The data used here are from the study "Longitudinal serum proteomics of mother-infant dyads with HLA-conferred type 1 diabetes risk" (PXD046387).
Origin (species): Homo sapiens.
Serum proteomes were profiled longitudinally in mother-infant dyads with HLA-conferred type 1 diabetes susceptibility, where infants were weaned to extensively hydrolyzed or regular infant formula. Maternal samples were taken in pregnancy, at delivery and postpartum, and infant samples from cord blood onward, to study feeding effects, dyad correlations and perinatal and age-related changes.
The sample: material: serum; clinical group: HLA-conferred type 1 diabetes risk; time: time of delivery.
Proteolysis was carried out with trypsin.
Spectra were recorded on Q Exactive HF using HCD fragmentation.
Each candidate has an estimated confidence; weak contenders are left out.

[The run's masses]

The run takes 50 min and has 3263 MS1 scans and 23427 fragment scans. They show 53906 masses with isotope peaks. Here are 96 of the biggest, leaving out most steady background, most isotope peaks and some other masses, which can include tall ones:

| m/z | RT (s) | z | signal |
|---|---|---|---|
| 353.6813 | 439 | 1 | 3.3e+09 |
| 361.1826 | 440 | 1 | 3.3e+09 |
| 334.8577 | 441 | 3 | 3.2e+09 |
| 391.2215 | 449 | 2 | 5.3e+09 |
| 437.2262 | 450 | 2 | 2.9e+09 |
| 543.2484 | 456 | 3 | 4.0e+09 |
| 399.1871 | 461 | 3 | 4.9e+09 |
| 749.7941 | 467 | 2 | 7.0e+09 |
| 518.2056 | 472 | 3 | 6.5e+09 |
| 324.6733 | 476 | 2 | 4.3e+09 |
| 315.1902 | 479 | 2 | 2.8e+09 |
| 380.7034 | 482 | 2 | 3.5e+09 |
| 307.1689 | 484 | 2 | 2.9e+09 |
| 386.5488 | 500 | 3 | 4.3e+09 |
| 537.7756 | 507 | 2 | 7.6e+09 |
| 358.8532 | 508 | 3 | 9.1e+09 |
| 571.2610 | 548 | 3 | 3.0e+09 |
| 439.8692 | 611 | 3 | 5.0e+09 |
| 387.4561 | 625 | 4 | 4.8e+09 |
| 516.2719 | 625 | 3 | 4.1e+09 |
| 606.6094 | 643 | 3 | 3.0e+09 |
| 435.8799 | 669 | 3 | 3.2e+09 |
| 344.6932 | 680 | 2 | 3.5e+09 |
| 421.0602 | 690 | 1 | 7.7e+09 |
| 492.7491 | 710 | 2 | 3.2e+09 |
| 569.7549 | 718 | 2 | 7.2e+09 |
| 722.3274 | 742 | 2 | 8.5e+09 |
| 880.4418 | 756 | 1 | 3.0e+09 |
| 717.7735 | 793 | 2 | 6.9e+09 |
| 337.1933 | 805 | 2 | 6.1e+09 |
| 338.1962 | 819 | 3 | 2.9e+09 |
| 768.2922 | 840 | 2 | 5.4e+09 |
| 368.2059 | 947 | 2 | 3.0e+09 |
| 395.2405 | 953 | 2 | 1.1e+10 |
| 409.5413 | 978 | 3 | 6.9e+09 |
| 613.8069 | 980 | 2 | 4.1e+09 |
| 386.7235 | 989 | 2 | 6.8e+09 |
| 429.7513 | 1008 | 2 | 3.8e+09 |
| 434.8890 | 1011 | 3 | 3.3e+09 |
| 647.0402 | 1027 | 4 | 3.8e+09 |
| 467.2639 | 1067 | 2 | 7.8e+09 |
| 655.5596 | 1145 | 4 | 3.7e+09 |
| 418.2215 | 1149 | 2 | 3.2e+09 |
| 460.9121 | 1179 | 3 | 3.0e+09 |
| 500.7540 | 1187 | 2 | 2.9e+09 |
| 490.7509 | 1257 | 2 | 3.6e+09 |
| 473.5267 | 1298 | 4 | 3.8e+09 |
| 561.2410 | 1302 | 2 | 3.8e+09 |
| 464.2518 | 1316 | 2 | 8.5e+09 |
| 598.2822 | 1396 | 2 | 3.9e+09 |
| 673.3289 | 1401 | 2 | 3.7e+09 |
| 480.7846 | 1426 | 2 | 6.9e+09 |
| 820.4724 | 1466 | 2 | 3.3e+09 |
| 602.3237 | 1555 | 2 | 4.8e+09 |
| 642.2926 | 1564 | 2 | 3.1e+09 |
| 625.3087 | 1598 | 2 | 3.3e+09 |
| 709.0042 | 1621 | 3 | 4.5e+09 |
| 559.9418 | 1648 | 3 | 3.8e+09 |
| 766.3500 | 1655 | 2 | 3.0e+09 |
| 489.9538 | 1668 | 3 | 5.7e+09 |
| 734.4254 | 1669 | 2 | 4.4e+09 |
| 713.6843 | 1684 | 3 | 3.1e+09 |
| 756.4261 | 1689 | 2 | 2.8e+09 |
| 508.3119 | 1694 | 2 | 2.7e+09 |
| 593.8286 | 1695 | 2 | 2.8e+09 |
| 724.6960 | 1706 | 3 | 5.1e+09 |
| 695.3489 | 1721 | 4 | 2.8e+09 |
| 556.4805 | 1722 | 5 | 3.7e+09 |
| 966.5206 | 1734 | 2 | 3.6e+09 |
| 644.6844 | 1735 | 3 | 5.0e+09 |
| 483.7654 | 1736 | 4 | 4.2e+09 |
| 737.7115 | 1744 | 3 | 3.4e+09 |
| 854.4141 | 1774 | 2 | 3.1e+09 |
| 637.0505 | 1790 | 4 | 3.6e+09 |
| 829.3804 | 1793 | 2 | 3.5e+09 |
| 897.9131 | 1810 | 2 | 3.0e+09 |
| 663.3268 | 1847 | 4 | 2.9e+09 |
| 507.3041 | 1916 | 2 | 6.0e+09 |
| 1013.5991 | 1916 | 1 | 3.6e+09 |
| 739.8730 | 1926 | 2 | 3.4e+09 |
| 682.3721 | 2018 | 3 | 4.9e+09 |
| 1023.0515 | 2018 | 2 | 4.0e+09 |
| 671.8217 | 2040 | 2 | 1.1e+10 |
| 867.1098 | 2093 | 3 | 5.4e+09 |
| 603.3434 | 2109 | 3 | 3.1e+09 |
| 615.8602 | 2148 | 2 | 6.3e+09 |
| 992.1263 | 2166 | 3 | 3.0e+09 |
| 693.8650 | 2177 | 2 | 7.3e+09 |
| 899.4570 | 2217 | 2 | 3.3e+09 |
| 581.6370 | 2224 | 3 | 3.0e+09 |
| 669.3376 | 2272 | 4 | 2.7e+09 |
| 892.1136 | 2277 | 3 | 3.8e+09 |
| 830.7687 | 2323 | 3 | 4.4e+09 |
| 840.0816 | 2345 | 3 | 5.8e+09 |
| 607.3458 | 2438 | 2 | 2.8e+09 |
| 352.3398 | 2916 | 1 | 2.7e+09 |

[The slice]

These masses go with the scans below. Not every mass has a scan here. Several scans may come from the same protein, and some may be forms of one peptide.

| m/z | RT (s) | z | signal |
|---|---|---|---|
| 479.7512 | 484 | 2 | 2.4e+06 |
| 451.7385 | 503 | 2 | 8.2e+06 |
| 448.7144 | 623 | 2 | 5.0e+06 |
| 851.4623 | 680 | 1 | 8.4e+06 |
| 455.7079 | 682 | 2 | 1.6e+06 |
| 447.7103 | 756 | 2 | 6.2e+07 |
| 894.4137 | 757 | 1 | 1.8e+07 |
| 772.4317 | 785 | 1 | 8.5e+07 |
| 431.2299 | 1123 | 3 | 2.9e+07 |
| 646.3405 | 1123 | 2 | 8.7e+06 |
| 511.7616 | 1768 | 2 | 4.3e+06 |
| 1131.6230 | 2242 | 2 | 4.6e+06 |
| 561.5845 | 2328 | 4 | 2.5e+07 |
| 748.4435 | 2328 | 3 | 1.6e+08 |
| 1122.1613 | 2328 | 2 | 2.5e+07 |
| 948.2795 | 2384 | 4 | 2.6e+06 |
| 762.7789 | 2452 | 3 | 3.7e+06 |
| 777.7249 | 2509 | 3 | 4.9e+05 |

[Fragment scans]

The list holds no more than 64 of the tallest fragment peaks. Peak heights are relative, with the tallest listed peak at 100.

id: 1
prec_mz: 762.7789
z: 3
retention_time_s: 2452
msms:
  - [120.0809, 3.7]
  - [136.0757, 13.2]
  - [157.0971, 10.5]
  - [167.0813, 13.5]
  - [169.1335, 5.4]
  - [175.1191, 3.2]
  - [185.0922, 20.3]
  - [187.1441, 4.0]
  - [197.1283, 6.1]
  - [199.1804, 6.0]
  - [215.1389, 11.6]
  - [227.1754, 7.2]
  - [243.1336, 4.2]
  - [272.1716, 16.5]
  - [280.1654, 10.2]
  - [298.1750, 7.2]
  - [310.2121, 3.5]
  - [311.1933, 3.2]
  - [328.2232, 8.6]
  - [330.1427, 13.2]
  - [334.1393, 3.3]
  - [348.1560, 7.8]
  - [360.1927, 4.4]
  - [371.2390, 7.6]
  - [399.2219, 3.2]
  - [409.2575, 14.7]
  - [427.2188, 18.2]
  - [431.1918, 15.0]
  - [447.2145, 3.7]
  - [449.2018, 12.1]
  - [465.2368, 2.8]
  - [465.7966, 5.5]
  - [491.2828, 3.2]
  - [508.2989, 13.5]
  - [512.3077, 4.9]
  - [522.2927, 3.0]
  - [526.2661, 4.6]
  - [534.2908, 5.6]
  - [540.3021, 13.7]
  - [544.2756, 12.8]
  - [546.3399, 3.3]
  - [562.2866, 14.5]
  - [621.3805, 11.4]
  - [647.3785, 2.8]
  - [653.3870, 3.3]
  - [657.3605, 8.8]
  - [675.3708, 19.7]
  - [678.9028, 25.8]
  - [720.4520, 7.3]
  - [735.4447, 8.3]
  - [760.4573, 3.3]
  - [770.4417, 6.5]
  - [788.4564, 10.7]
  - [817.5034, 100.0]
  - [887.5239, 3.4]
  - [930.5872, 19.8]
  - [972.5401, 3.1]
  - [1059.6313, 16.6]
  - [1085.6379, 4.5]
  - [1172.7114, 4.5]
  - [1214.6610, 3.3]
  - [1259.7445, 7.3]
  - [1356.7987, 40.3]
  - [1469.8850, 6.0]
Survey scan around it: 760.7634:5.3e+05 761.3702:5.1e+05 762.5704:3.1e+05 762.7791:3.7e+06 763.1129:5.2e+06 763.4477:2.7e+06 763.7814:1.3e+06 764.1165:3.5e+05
Fragment annotation: [(175.1191, "y1"), (272.1716, "y2"), (371.2390, "y3"), (508.2989, "y4"), (621.3805, "y5"), (311.1933, "y5++"), (720.4520, "y6"), (817.5034, "y7"), (409.2575, "y7++"), (930.5872, "y8"), (465.7966, "y8++"), (1059.6313, "y9"), (1172.7114, "y10"), (1259.7445, "y11"), (1356.7987, "y12"), (678.9028, "y12++"), (1469.8850, "y13"), (735.4447, "y13++"), (157.0971, "internal PS-CO"), (167.0813, "internal PS-H2O"), (169.1335, "internal PV-CO"), (185.0922, "internal PS"), (187.1441, "internal TL-CO"), (197.1283, "internal PV"), (199.1804, "internal LI-CO"), (215.1389, "internal TL"), (227.1754, "internal LI"), (243.1336, "internal LE"), (280.1654, "internal LPS-H2O"), (298.1750, "internal LPS"), (310.2121, "internal LPV"), (328.2232, "internal TLI"), (330.1427, "internal PSY-H2O"), (348.1560, "internal PSY"), (427.2188, "internal PSLE"), (449.2018, "internal PSYT"), (465.2368, "internal SYTL"), (491.2828, "internal YTLI"), (540.3021, "internal PSLEL"), (546.3399, "internal PVLHV"), (562.2866, "internal PSYTL"), (675.3708, "internal PSYTLI"), (136.0757, "immonium Y")]
Best match: [Carbamyl]-VPSYTLILPSLELPVLHVPR
Conf.: doubtful
From: Apolipoprotein B-100 (APOB, P04114), if the peptide is right

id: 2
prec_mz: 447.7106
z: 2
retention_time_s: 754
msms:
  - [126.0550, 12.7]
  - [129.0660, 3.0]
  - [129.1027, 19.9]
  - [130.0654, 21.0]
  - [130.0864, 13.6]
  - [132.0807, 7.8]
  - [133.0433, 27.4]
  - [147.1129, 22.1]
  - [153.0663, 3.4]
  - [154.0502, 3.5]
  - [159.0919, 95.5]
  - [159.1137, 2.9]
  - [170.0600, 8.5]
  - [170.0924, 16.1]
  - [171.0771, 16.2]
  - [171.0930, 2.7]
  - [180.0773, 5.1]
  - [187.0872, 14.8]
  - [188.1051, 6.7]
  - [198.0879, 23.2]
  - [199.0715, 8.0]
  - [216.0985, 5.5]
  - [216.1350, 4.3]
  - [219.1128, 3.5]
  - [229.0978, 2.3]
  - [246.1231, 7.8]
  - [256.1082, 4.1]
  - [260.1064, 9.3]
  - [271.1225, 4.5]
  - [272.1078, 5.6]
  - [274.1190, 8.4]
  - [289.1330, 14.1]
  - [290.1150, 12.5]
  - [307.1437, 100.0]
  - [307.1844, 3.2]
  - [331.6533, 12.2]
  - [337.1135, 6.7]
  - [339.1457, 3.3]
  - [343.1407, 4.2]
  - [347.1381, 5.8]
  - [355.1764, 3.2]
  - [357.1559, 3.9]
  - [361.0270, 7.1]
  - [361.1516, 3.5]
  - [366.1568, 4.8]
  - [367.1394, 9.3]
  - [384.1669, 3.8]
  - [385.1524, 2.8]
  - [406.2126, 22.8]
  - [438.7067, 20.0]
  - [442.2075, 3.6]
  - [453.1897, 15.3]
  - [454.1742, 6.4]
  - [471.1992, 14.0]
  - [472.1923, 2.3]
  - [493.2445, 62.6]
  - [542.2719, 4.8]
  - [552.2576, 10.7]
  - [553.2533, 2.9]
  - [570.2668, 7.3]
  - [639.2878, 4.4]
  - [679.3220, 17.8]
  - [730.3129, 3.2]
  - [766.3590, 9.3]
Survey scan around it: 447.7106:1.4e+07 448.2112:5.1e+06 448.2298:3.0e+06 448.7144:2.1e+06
Fragment annotation: [(147.1129, "y1"), (307.1437, "y2"), (406.2126, "y3"), (493.2445, "y4"), (679.3220, "y5"), (766.3590, "y6"), (216.0985, "b2"), (129.1027, "y1-H2O"), (130.0864, "y1-NH3"), (289.1330, "y2-H2O"), (290.1150, "y2-NH3"), (331.6533, "y5-NH3++"), (198.0879, "b2-H2O"), (199.0715, "b2-NH3"), (384.1669, "b3-H2O"), (385.1524, "b3-NH3"), (471.1992, "b4-H2O"), (570.2668, "b5-H2O"), (188.1051, "a2"), (438.7067, "precursor-H2O++"), (246.1231, "internal SW-CO"), (256.1082, "internal SW-H2O"), (260.1064, "internal VC[Carbamidomethyl]"), (274.1190, "internal SW"), (343.1407, "internal SWS-H2O"), (347.1381, "internal SVC[Carbamidomethyl]"), (361.1516, "internal SWS"), (133.0433, "immonium C(cam)"), (159.0919, "immonium W")]
Best match: QSWSVC[Carbamidomethyl]K
Conf.: confident
From: Apolipoprotein B-100 (APOB, P04114)

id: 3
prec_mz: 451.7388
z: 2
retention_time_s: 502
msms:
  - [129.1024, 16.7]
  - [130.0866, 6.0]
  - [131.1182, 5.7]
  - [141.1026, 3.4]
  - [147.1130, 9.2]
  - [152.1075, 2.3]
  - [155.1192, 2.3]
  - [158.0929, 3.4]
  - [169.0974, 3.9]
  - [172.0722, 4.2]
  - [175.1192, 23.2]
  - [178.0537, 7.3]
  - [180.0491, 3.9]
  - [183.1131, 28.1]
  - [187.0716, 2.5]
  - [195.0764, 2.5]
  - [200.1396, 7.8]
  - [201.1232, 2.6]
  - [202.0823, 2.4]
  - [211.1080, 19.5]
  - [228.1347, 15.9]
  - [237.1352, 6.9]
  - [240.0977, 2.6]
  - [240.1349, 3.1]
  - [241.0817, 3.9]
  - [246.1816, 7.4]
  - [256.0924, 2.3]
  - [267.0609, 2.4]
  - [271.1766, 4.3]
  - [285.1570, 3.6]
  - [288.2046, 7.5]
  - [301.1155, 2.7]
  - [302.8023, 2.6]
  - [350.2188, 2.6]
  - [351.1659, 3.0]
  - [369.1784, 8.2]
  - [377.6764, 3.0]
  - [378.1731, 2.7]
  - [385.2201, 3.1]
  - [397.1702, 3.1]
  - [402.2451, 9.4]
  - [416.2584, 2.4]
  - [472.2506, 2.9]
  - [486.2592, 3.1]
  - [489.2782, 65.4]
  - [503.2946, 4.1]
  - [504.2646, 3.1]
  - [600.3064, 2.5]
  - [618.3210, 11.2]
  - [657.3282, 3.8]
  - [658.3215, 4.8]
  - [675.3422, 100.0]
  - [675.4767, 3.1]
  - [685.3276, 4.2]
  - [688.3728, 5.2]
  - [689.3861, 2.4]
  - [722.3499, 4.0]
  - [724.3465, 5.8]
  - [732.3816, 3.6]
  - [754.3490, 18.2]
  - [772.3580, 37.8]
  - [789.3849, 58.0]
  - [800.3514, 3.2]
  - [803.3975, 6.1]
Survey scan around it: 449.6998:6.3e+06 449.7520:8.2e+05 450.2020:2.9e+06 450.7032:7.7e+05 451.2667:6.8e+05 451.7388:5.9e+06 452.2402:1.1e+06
Fragment annotation: [(175.1192, "y1"), (288.2046, "y2"), (402.2451, "y3"), (489.2782, "y4"), (618.3210, "y5"), (675.3422, "y6"), (789.3849, "y7"), (228.1347, "b2"), (285.1570, "b3"), (158.0929, "y1-NH3"), (271.1766, "y2-NH3"), (385.2201, "y3-NH3"), (472.2506, "y4-NH3"), (600.3064, "y5-H2O"), (657.3282, "y6-H2O"), (658.3215, "y6-NH3"), (772.3580, "y7-NH3"), (211.1080, "b2-NH3"), (397.1702, "b4-NH3"), (200.1396, "a2"), (172.0722, "internal NG"), (187.0716, "internal GE"), (202.0823, "internal SN"), (301.1155, "internal NGE")]
Best match: LNGESNLR
Conf.: confident
From: Apolipoprotein B-100 (APOB, P04114)

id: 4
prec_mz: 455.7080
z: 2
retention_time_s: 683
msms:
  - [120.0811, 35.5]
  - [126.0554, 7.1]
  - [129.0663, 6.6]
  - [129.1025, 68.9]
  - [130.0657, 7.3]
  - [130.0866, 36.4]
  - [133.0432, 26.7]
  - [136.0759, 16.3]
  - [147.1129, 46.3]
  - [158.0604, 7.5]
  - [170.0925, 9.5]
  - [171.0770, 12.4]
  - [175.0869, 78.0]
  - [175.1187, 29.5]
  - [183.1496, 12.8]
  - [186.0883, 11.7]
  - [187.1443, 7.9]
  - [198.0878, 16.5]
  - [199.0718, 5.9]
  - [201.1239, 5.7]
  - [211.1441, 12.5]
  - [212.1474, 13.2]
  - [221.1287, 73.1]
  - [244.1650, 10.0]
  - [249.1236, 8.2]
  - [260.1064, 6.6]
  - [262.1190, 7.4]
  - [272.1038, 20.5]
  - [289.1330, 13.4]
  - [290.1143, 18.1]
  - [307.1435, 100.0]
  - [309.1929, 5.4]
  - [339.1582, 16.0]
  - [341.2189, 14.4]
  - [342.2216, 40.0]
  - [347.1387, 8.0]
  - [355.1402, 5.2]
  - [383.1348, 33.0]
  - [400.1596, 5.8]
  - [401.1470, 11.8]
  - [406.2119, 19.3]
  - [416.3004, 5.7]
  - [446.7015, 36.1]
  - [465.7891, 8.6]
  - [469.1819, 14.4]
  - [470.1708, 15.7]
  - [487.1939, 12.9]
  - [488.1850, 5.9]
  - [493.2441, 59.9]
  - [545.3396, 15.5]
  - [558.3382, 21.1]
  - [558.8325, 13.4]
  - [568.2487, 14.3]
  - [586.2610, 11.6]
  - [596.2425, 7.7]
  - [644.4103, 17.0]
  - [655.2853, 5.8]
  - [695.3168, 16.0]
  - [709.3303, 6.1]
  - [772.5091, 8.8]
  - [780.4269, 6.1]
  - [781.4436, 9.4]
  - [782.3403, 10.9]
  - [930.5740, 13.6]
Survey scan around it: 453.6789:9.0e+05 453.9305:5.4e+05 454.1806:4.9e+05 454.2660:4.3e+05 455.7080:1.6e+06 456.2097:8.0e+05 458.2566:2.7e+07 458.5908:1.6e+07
Against scan 2, this peptide measures about 15.99 Da heavier. Shared peaks include scan 2's y1, y2, y3 and y4. Moved by the same mass: scan 2's y5 to 695.3168.
Fragment annotation: [(147.1129, "y1"), (307.1435, "y2"), (406.2119, "y3"), (493.2441, "y4"), (695.3168, "y5"), (129.1025, "y1-H2O"), (130.0866, "y1-NH3"), (289.1330, "y2-H2O"), (290.1143, "y2-NH3"), (339.1582, "y5-H2O++"), (198.0878, "b2-H2O"), (199.0718, "b2-NH3"), (400.1596, "b3-H2O"), (401.1470, "b3-NH3"), (487.1939, "b4-H2O"), (586.2610, "b5-H2O"), (446.7015, "precursor-H2O++"), (347.1387, "internal SVC[Carbamidomethyl]"), (133.0432, "immonium C(cam)")]
Best match: QSW[Oxidation]SVC[Carbamidomethyl]K
Conf.: fairly confident
From: Apolipoprotein B-100 (APOB, P04114)

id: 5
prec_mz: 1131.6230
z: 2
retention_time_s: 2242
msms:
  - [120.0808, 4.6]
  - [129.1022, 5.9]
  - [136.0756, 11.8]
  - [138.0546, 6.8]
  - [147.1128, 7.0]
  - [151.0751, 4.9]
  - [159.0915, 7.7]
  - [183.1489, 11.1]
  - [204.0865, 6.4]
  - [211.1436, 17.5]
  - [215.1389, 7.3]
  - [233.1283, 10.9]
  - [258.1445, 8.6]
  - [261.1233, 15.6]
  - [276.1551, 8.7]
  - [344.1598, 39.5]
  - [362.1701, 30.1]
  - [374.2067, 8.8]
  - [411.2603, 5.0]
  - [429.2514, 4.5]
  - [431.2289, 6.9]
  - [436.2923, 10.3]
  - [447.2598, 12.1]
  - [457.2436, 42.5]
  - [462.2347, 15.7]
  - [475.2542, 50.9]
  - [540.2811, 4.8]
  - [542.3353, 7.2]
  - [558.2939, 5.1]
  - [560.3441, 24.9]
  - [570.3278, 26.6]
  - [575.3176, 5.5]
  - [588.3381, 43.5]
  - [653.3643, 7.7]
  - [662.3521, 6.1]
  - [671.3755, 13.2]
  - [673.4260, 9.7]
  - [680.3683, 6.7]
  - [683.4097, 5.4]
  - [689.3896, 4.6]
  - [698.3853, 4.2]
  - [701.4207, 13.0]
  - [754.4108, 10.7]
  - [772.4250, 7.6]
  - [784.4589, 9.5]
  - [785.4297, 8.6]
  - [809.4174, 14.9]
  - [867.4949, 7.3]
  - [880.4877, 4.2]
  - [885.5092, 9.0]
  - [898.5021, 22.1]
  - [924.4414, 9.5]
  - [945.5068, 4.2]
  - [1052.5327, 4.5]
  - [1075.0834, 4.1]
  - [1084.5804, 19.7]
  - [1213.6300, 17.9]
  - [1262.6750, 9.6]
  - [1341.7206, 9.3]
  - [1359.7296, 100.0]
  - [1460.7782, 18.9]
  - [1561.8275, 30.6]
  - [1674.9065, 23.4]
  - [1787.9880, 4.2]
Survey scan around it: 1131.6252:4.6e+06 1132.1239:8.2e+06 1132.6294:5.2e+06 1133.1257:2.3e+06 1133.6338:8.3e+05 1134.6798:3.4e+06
Fragment annotation: [(147.1128, "y1"), (276.1551, "y2"), (462.2347, "y3"), (575.3176, "y4"), (662.3521, "y5"), (809.4174, "y6"), (924.4414, "y7"), (1052.5327, "y8"), (1262.6750, "y10"), (1359.7296, "y11"), (680.3683, "y11++"), (1460.7782, "y12"), (1561.8275, "y13"), (1674.9065, "y14"), (1787.9880, "y15"), (1075.0834, "y18++"), (211.1436, "b2"), (374.2067, "b3"), (475.2542, "b4"), (588.3381, "b5"), (701.4207, "b6"), (129.1022, "y1-H2O"), (258.1445, "y2-H2O"), (558.2939, "y4-NH3"), (1341.7206, "y11-H2O"), (457.2436, "b4-H2O"), (570.3278, "b5-H2O"), (683.4097, "b6-H2O"), (784.4589, "b7-H2O"), (885.5092, "b8-H2O"), (183.1489, "a2"), (447.2598, "a4"), (560.3441, "a5"), (673.4260, "a6"), (215.1389, "internal TI"), (233.1283, "internal PY-CO"), (261.1233, "internal PY"), (344.1598, "internal PYT-H2O"), (362.1701, "internal PYT"), (436.2923, "internal PPLK"), (689.3896, "internal PYTIIT"), (698.3853, "internal PPLKDF"), (120.0808, "immonium F"), (136.0756, "immonium Y"), (159.0915, "immonium W")]
Best match: LPYTIITTPPLKDFSLWEK
Conf.: confident
From: Apolipoprotein B-100 (APOB, P04114)

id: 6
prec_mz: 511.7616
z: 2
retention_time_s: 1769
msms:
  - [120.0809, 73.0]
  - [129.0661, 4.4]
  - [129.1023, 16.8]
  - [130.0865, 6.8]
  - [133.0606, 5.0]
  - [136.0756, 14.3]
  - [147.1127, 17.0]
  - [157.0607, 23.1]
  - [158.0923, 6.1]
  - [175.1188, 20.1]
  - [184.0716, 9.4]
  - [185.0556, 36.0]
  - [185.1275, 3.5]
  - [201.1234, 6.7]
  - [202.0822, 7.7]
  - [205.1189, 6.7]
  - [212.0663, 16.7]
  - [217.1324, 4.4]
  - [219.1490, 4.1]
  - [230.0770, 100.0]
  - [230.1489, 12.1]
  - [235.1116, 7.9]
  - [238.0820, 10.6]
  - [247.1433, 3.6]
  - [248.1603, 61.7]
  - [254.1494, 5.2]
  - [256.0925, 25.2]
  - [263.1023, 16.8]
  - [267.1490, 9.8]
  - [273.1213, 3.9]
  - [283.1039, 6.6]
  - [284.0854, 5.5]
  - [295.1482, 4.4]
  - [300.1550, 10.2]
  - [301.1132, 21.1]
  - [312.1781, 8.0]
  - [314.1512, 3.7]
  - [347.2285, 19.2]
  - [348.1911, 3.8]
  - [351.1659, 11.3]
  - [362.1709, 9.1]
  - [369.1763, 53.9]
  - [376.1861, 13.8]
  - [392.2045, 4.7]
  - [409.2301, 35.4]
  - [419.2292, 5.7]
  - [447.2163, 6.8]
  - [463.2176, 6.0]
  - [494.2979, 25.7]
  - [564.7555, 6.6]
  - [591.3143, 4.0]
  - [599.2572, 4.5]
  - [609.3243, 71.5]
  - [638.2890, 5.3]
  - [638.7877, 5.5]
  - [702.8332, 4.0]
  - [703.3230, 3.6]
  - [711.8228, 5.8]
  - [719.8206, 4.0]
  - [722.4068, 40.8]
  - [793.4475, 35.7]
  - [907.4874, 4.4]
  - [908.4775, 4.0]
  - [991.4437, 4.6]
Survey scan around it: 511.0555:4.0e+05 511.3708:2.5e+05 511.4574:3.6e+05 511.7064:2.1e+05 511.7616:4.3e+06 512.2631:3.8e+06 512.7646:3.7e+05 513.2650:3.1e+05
Fragment annotation: [(147.1127, "y1"), (248.1603, "y2"), (347.2285, "y3"), (494.2979, "y4"), (609.3243, "y5"), (722.4068, "y6"), (793.4475, "y7"), (907.4874, "y8"), (230.0770, "b2"), (301.1132, "b3"), (129.1023, "y1-H2O"), (130.0865, "y1-NH3"), (230.1489, "y2-H2O"), (591.3143, "y5-H2O"), (212.0663, "b2-H2O"), (283.1039, "b3-H2O"), (284.0854, "b3-NH3"), (202.0822, "a2"), (273.1213, "a3"), (185.1275, "internal AL"), (201.1234, "internal VT"), (219.1490, "internal FV-CO"), (247.1433, "internal FV"), (263.1023, "internal DF"), (300.1550, "internal ALD"), (348.1911, "internal FVT"), (362.1709, "internal DFV"), (376.1861, "internal LDF"), (463.2176, "internal DFVT"), (120.0809, "immonium F")]
Best match: N[Deamidated]NALDFVTK
Conf.: tentative
Competing matches: NN[Deamidated]ALDFVTK, tentative
From: Apolipoprotein B-100 (APOB, P04114)

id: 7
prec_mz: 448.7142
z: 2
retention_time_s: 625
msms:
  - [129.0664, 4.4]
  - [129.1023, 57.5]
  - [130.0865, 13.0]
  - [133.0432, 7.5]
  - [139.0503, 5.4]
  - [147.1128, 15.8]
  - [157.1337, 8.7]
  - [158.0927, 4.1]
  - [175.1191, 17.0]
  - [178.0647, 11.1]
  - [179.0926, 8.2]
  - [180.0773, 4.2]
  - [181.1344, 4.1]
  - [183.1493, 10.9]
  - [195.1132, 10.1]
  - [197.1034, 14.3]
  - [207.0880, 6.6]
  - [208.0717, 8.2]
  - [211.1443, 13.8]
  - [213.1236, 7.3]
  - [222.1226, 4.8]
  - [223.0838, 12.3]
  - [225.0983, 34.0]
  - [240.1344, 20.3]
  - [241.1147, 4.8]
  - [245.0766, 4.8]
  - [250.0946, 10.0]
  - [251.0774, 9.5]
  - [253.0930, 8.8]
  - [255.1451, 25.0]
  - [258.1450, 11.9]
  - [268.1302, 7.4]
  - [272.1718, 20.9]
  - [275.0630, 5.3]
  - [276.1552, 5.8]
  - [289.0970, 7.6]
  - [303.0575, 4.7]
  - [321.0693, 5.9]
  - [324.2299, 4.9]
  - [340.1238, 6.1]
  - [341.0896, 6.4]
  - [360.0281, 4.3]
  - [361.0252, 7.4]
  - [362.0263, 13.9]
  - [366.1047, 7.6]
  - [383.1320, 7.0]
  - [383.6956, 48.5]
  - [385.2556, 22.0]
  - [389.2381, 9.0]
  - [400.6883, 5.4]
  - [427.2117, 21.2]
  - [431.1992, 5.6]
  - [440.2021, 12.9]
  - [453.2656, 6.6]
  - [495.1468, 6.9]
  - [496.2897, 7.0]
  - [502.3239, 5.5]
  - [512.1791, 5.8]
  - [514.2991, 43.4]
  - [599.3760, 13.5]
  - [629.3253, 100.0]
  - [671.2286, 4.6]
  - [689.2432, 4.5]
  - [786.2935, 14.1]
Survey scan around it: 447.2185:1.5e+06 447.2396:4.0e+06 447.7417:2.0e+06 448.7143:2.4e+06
Fragment annotation: [(175.1191, "y1"), (272.1718, "y2"), (385.2556, "y3"), (514.2991, "y4"), (629.3253, "y5"), (383.6956, "y6++"), (383.1320, "b3"), (512.1791, "b4"), (158.0927, "y1-NH3"), (255.1451, "y2-NH3"), (496.2897, "y4-H2O"), (250.0946, "b2-H2O"), (440.2021, "precursor-NH3++")]
Best match: [Carbamyl]-SHDELPR
Conf.: fairly confident
From: Apolipoprotein B-100 (APOB, P04114)

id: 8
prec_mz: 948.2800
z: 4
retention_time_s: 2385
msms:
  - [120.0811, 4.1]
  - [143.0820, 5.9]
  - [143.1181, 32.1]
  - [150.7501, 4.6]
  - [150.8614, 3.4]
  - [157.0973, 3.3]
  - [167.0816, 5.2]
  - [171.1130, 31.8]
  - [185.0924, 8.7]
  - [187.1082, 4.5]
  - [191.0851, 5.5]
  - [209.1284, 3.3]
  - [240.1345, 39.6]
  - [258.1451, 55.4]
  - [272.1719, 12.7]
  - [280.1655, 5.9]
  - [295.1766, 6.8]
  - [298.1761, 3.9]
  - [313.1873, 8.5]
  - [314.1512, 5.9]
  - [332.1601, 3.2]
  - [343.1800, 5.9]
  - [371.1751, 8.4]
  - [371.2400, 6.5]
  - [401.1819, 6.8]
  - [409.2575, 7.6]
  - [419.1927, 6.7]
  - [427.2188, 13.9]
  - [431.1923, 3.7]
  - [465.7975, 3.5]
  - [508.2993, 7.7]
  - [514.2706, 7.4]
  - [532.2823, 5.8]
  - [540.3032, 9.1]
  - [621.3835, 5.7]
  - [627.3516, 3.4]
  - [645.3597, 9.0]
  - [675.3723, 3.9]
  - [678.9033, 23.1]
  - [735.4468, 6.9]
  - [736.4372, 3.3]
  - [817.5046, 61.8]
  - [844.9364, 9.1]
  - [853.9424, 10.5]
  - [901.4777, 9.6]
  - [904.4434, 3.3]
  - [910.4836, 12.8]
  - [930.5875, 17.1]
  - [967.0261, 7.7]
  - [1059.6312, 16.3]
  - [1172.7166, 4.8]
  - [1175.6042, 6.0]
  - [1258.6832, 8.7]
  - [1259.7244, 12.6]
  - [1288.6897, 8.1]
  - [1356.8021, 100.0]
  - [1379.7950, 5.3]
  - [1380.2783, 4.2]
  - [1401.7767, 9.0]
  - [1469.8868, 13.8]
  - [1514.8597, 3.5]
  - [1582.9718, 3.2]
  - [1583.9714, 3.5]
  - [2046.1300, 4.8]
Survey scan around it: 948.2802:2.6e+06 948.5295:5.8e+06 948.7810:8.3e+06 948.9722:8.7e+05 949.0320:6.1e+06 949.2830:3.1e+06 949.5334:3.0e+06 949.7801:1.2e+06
Fragment annotation: [(272.1719, "y2"), (371.2400, "y3"), (508.2993, "y4"), (621.3835, "y5"), (817.5046, "y7"), (409.2575, "y7++"), (930.5875, "y8"), (465.7975, "y8++"), (1059.6312, "y9"), (1172.7166, "y10"), (1356.8021, "y12"), (678.9033, "y12++"), (1469.8868, "y13"), (735.4468, "y13++"), (1582.9718, "y14"), (171.1130, "b2"), (258.1451, "b3"), (240.1345, "b3-H2O"), (371.1751, "b4-H2O"), (143.1181, "a2"), (157.0973, "internal PS-CO"), (167.0816, "internal PS-H2O"), (185.0924, "internal PS"), (187.1082, "internal VS"), (280.1655, "internal LPS-H2O"), (298.1761, "internal LPS"), (314.1512, "internal PSF-H2O"), (332.1601, "internal PSF"), (419.1927, "internal PSFS"), (427.2188, "internal PSLE"), (540.3032, "internal PSLEL"), (645.3597, "internal PSFSIL"), (675.3723, "internal PSYTLI"), (120.0811, "immonium F"), (1583.9714, "y14 isotope")]
Best match: AVSMPSFSILGSDVRVPSYTLILPSLELPVLHVPR
Conf.: fairly confident
From: Apolipoprotein B-100 (APOB, P04114)

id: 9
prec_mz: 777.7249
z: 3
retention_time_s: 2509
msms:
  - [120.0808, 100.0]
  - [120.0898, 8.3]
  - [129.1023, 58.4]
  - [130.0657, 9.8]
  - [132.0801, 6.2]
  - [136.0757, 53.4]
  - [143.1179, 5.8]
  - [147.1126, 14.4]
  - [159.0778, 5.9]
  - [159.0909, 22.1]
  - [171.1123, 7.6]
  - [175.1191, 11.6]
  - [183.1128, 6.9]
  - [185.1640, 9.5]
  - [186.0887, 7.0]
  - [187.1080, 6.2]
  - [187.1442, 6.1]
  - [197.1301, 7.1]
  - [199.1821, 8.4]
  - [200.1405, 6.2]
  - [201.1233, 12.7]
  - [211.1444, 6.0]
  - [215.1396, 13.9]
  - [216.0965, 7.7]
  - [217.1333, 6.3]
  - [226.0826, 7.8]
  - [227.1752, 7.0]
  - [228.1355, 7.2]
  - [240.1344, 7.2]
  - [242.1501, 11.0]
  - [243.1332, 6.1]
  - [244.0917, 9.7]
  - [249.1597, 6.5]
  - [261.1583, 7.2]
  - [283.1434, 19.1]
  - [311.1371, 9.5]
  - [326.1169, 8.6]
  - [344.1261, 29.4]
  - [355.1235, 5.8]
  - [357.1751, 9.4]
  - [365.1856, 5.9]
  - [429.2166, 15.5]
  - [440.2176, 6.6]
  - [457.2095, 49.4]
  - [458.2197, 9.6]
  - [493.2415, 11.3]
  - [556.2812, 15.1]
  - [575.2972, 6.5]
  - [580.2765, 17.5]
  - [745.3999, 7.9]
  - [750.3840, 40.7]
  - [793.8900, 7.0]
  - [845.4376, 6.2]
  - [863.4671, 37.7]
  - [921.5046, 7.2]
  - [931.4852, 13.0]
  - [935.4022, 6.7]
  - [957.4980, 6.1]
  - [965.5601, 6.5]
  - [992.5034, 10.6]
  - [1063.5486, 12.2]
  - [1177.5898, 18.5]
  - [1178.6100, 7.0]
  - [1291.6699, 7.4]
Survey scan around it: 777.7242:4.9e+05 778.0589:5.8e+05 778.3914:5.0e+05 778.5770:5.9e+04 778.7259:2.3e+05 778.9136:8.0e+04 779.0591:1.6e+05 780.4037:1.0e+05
Fragment annotation: [(147.1126, "y1"), (365.1856, "y3"), (493.2415, "y5"), (580.2765, "y6"), (750.3840, "y8"), (863.4671, "y9"), (992.5034, "y10"), (1063.5486, "y11"), (1177.5898, "y12"), (344.1261, "b3"), (457.2095, "b4"), (556.2812, "b5"), (129.1023, "y1-H2O"), (326.1169, "b3-H2O"), (429.2166, "a4"), (216.0965, "internal SGA"), (357.1751, "internal LEN")]
Best match: C[Pyro-carbamidomethyl]SLLVLENELNAELGLSGASMK
Conf.: leaning
From: Apolipoprotein B-100 (APOB, P04114), if the peptide is right

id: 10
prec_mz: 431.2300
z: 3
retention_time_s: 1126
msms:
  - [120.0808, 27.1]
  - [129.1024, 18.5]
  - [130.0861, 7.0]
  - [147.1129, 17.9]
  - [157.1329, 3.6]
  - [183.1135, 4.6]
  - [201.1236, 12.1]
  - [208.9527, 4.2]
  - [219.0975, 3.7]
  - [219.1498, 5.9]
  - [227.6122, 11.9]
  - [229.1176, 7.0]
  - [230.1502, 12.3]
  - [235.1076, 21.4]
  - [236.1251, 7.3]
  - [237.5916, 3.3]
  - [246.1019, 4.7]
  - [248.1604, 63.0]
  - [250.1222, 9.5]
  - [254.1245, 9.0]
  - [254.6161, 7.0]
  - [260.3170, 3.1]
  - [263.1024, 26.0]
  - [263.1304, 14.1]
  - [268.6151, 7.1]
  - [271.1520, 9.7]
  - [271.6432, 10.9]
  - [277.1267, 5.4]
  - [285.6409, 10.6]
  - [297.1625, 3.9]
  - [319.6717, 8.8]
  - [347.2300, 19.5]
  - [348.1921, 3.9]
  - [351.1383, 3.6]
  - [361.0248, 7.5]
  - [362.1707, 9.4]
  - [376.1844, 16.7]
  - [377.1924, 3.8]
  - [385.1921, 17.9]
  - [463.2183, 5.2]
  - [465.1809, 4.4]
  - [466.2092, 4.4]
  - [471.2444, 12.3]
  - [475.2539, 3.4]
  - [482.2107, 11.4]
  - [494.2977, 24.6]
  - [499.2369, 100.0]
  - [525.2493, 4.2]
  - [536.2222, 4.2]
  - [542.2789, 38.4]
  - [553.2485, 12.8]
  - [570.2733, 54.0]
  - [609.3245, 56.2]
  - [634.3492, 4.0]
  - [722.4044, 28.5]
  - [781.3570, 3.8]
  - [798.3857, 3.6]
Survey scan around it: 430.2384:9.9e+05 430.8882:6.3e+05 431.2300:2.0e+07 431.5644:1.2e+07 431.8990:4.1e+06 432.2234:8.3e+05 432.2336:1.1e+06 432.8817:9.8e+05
Fragment annotation: [(147.1129, "y1"), (248.1604, "y2"), (347.2300, "y3"), (494.2977, "y4"), (609.3245, "y5"), (722.4044, "y6"), (271.1520, "b2"), (385.1921, "b3"), (499.2369, "b4"), (250.1222, "b4++"), (570.2733, "b5"), (285.6409, "b5++"), (798.3857, "b7"), (129.1024, "y1-H2O"), (130.0861, "y1-NH3"), (230.1502, "y2-H2O"), (254.1245, "b2-NH3"), (482.2107, "b4-NH3"), (553.2485, "b5-NH3"), (277.1267, "b5-NH3++"), (781.3570, "b7-NH3"), (471.2444, "a4"), (542.2789, "a5"), (183.1135, "internal VT-H2O"), (201.1236, "internal VT"), (229.1176, "internal LD"), (235.1076, "internal DF-CO"), (263.1024, "internal DF"), (348.1921, "internal FVT"), (362.1707, "internal DFV"), (376.1844, "internal LDF"), (463.2183, "internal DFVT"), (475.2539, "internal LDFV"), (120.0808, "immonium F")]
Best match: NRNNALDFVTK
Conf.: confident
From: Apolipoprotein B-100 (APOB, P04114)

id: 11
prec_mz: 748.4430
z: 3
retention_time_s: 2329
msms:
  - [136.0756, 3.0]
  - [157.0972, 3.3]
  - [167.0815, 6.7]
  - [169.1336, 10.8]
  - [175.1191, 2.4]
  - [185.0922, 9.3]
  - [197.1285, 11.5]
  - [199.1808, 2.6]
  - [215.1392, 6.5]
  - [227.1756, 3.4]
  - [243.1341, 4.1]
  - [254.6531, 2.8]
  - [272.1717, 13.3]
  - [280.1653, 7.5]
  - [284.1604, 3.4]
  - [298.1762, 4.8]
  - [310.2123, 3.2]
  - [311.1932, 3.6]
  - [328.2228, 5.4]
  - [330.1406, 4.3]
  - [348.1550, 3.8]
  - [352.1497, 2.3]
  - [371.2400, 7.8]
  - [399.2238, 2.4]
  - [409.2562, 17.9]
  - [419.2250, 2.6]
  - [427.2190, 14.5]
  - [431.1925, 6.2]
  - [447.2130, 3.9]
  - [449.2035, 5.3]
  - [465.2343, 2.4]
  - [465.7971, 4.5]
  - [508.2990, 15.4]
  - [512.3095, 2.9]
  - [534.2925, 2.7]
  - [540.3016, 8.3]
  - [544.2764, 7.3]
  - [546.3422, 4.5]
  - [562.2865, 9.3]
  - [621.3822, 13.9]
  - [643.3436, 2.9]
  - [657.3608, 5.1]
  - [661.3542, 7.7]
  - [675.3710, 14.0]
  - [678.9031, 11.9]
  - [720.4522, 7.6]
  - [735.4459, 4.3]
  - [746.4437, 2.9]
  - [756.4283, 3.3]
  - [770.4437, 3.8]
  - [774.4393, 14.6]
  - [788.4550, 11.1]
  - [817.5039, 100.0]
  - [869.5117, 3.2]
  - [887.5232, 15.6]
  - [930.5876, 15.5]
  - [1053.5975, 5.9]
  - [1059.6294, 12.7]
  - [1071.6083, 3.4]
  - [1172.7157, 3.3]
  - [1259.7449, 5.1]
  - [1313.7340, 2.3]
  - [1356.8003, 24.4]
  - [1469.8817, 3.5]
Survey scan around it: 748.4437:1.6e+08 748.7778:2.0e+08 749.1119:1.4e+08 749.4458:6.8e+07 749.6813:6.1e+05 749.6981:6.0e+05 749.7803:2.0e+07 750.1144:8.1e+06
Relative to scan 8, the neutral mass is about 1546.78 Da lighter. Recurring here: that scan's y8, y8++, y9, y10, y12, y12++, y13 and y13++.
Fragment annotation: [(175.1191, "y1"), (272.1717, "y2"), (371.2400, "y3"), (508.2990, "y4"), (254.6531, "y4++"), (621.3822, "y5"), (311.1932, "y5++"), (720.4522, "y6"), (817.5039, "y7"), (409.2562, "y7++"), (930.5876, "y8"), (465.7971, "y8++"), (1059.6294, "y9"), (1172.7157, "y10"), (1259.7449, "y11"), (1356.8003, "y12"), (678.9031, "y12++"), (1469.8817, "y13"), (735.4459, "y13++"), (197.1285, "b2"), (284.1604, "b3"), (661.3542, "b6"), (774.4393, "b7"), (887.5232, "b8"), (1071.6083, "b10"), (1313.7340, "b12"), (643.3436, "b6-H2O"), (756.4283, "b7-H2O"), (869.5117, "b8-H2O"), (1053.5975, "b10-H2O"), (169.1336, "a2"), (746.4437, "a7"), (157.0972, "internal PS-CO"), (167.0815, "internal PS-H2O"), (185.0922, "internal PS"), (199.1808, "internal LI-CO"), (215.1392, "internal TL"), (227.1756, "internal LI"), (243.1341, "internal LE"), (280.1653, "internal LPS-H2O"), (298.1762, "internal LPS"), (310.2123, "internal LPV"), (328.2228, "internal TLI"), (348.1550, "internal PSY"), (352.1497, "internal SYT"), (427.2190, "internal PSLE"), (449.2035, "internal PSYT"), (465.2343, "internal SYTL"), (540.3016, "internal PSLEL"), (546.3422, "internal PVLHV"), (562.2865, "internal PSYTL"), (675.3710, "internal PSYTLI"), (136.0756, "immonium Y")]
Best match: VPSYTLILPSLELPVLHVPR
Conf.: confident
From: Apolipoprotein B-100 (APOB, P04114)

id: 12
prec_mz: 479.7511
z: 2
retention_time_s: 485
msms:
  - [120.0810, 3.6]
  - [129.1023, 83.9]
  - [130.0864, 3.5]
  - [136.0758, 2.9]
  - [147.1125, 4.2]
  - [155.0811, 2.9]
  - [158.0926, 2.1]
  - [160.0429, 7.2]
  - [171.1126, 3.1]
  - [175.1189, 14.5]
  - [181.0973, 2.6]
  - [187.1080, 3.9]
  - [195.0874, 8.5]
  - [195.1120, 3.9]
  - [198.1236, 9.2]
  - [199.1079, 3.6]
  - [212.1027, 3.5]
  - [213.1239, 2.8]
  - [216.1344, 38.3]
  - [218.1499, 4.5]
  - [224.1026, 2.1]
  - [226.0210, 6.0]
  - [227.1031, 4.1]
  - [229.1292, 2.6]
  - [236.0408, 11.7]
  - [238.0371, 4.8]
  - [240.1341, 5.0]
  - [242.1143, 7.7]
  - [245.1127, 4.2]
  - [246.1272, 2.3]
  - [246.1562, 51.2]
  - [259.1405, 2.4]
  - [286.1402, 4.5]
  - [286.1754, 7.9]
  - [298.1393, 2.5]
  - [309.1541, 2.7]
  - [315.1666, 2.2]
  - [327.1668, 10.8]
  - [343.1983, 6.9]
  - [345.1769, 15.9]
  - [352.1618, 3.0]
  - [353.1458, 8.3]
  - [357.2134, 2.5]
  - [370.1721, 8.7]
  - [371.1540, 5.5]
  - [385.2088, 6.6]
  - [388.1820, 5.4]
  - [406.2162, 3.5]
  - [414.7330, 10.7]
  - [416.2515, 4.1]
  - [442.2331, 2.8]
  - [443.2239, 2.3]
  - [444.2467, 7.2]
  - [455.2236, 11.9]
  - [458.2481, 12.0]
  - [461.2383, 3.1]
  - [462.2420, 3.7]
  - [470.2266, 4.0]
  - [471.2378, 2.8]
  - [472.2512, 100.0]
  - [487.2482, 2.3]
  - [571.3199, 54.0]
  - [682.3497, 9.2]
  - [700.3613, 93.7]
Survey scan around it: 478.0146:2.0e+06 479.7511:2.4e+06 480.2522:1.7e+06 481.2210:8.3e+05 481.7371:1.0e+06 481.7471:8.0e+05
Fragment annotation: [(175.1189, "y1"), (246.1562, "y2"), (472.2512, "y4"), (571.3199, "y5"), (700.3613, "y6"), (414.7330, "y7++"), (259.1405, "b2"), (388.1820, "b3"), (487.2482, "b4"), (158.0926, "y1-NH3"), (229.1292, "y2-NH3"), (455.2236, "y4-NH3"), (682.3497, "y6-H2O"), (406.2162, "y7-NH3++"), (242.1143, "b2-NH3"), (370.1721, "b3-H2O"), (371.1540, "b3-NH3"), (470.2266, "b4-NH3"), (471.2378, "precursor-NH3++"), (199.1079, "internal PE-CO"), (227.1031, "internal PE"), (298.1393, "internal PEA"), (357.2134, "internal KEV")]
Best match: [Carbamyl]-SKEVPEAR
Conf.: fairly confident
From: Apolipoprotein B-100 (APOB, P04114)

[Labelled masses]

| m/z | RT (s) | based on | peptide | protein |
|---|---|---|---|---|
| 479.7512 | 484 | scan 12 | [Carbamyl]-SKEVPEAR | APOB |
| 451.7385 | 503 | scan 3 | LNGESNLR | APOB |
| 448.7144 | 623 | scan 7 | [Carbamyl]-SHDELPR | APOB |
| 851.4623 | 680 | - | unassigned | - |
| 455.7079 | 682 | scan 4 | QSW[Oxidation]SVC[Carbamidomethyl]K | APOB |
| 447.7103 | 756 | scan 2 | QSWSVC[Carbamidomethyl]K | APOB |
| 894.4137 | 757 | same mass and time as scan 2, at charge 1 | QSWSVC[Carbamidomethyl]K | APOB |
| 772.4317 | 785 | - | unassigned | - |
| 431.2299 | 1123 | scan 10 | NRNNALDFVTK | APOB |
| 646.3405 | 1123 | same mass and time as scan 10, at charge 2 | NRNNALDFVTK | APOB |
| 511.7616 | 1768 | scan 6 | N[Deamidated]NALDFVTK (site uncertain) | APOB |
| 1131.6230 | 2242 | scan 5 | LPYTIITTPPLKDFSLWEK | APOB |
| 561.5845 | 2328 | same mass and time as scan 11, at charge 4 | VPSYTLILPSLELPVLHVPR | APOB |
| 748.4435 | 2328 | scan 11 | VPSYTLILPSLELPVLHVPR | APOB |
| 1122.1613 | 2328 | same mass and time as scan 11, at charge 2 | VPSYTLILPSLELPVLHVPR | APOB |
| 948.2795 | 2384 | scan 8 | AVSMPSFSILGSDVRVPSYTLILPSLELPVLHVPR | APOB |
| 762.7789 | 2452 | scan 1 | [Carbamyl]-VPSYTLILPSLELPVLHVPR (only a guess) | APOB, if the peptide is right |
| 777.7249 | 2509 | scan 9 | C[Pyro-carbamidomethyl]SLLVLENELNAELGLSGASMK (uncertain) | APOB, if the peptide is right |

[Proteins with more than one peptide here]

- Scans 2, 3, 4, 5, 6, 7, 8, 10, 11 and 12: 9 peptides of Apolipoprotein B-100 (APOB, P04114). These scans cover residues 767-774, 961-967, 1514-1521, 3137-3155, 3211-3221, 3238-3244 and 3277-3311 of its 4563 residues. Scans 1 and 9 may belong here too.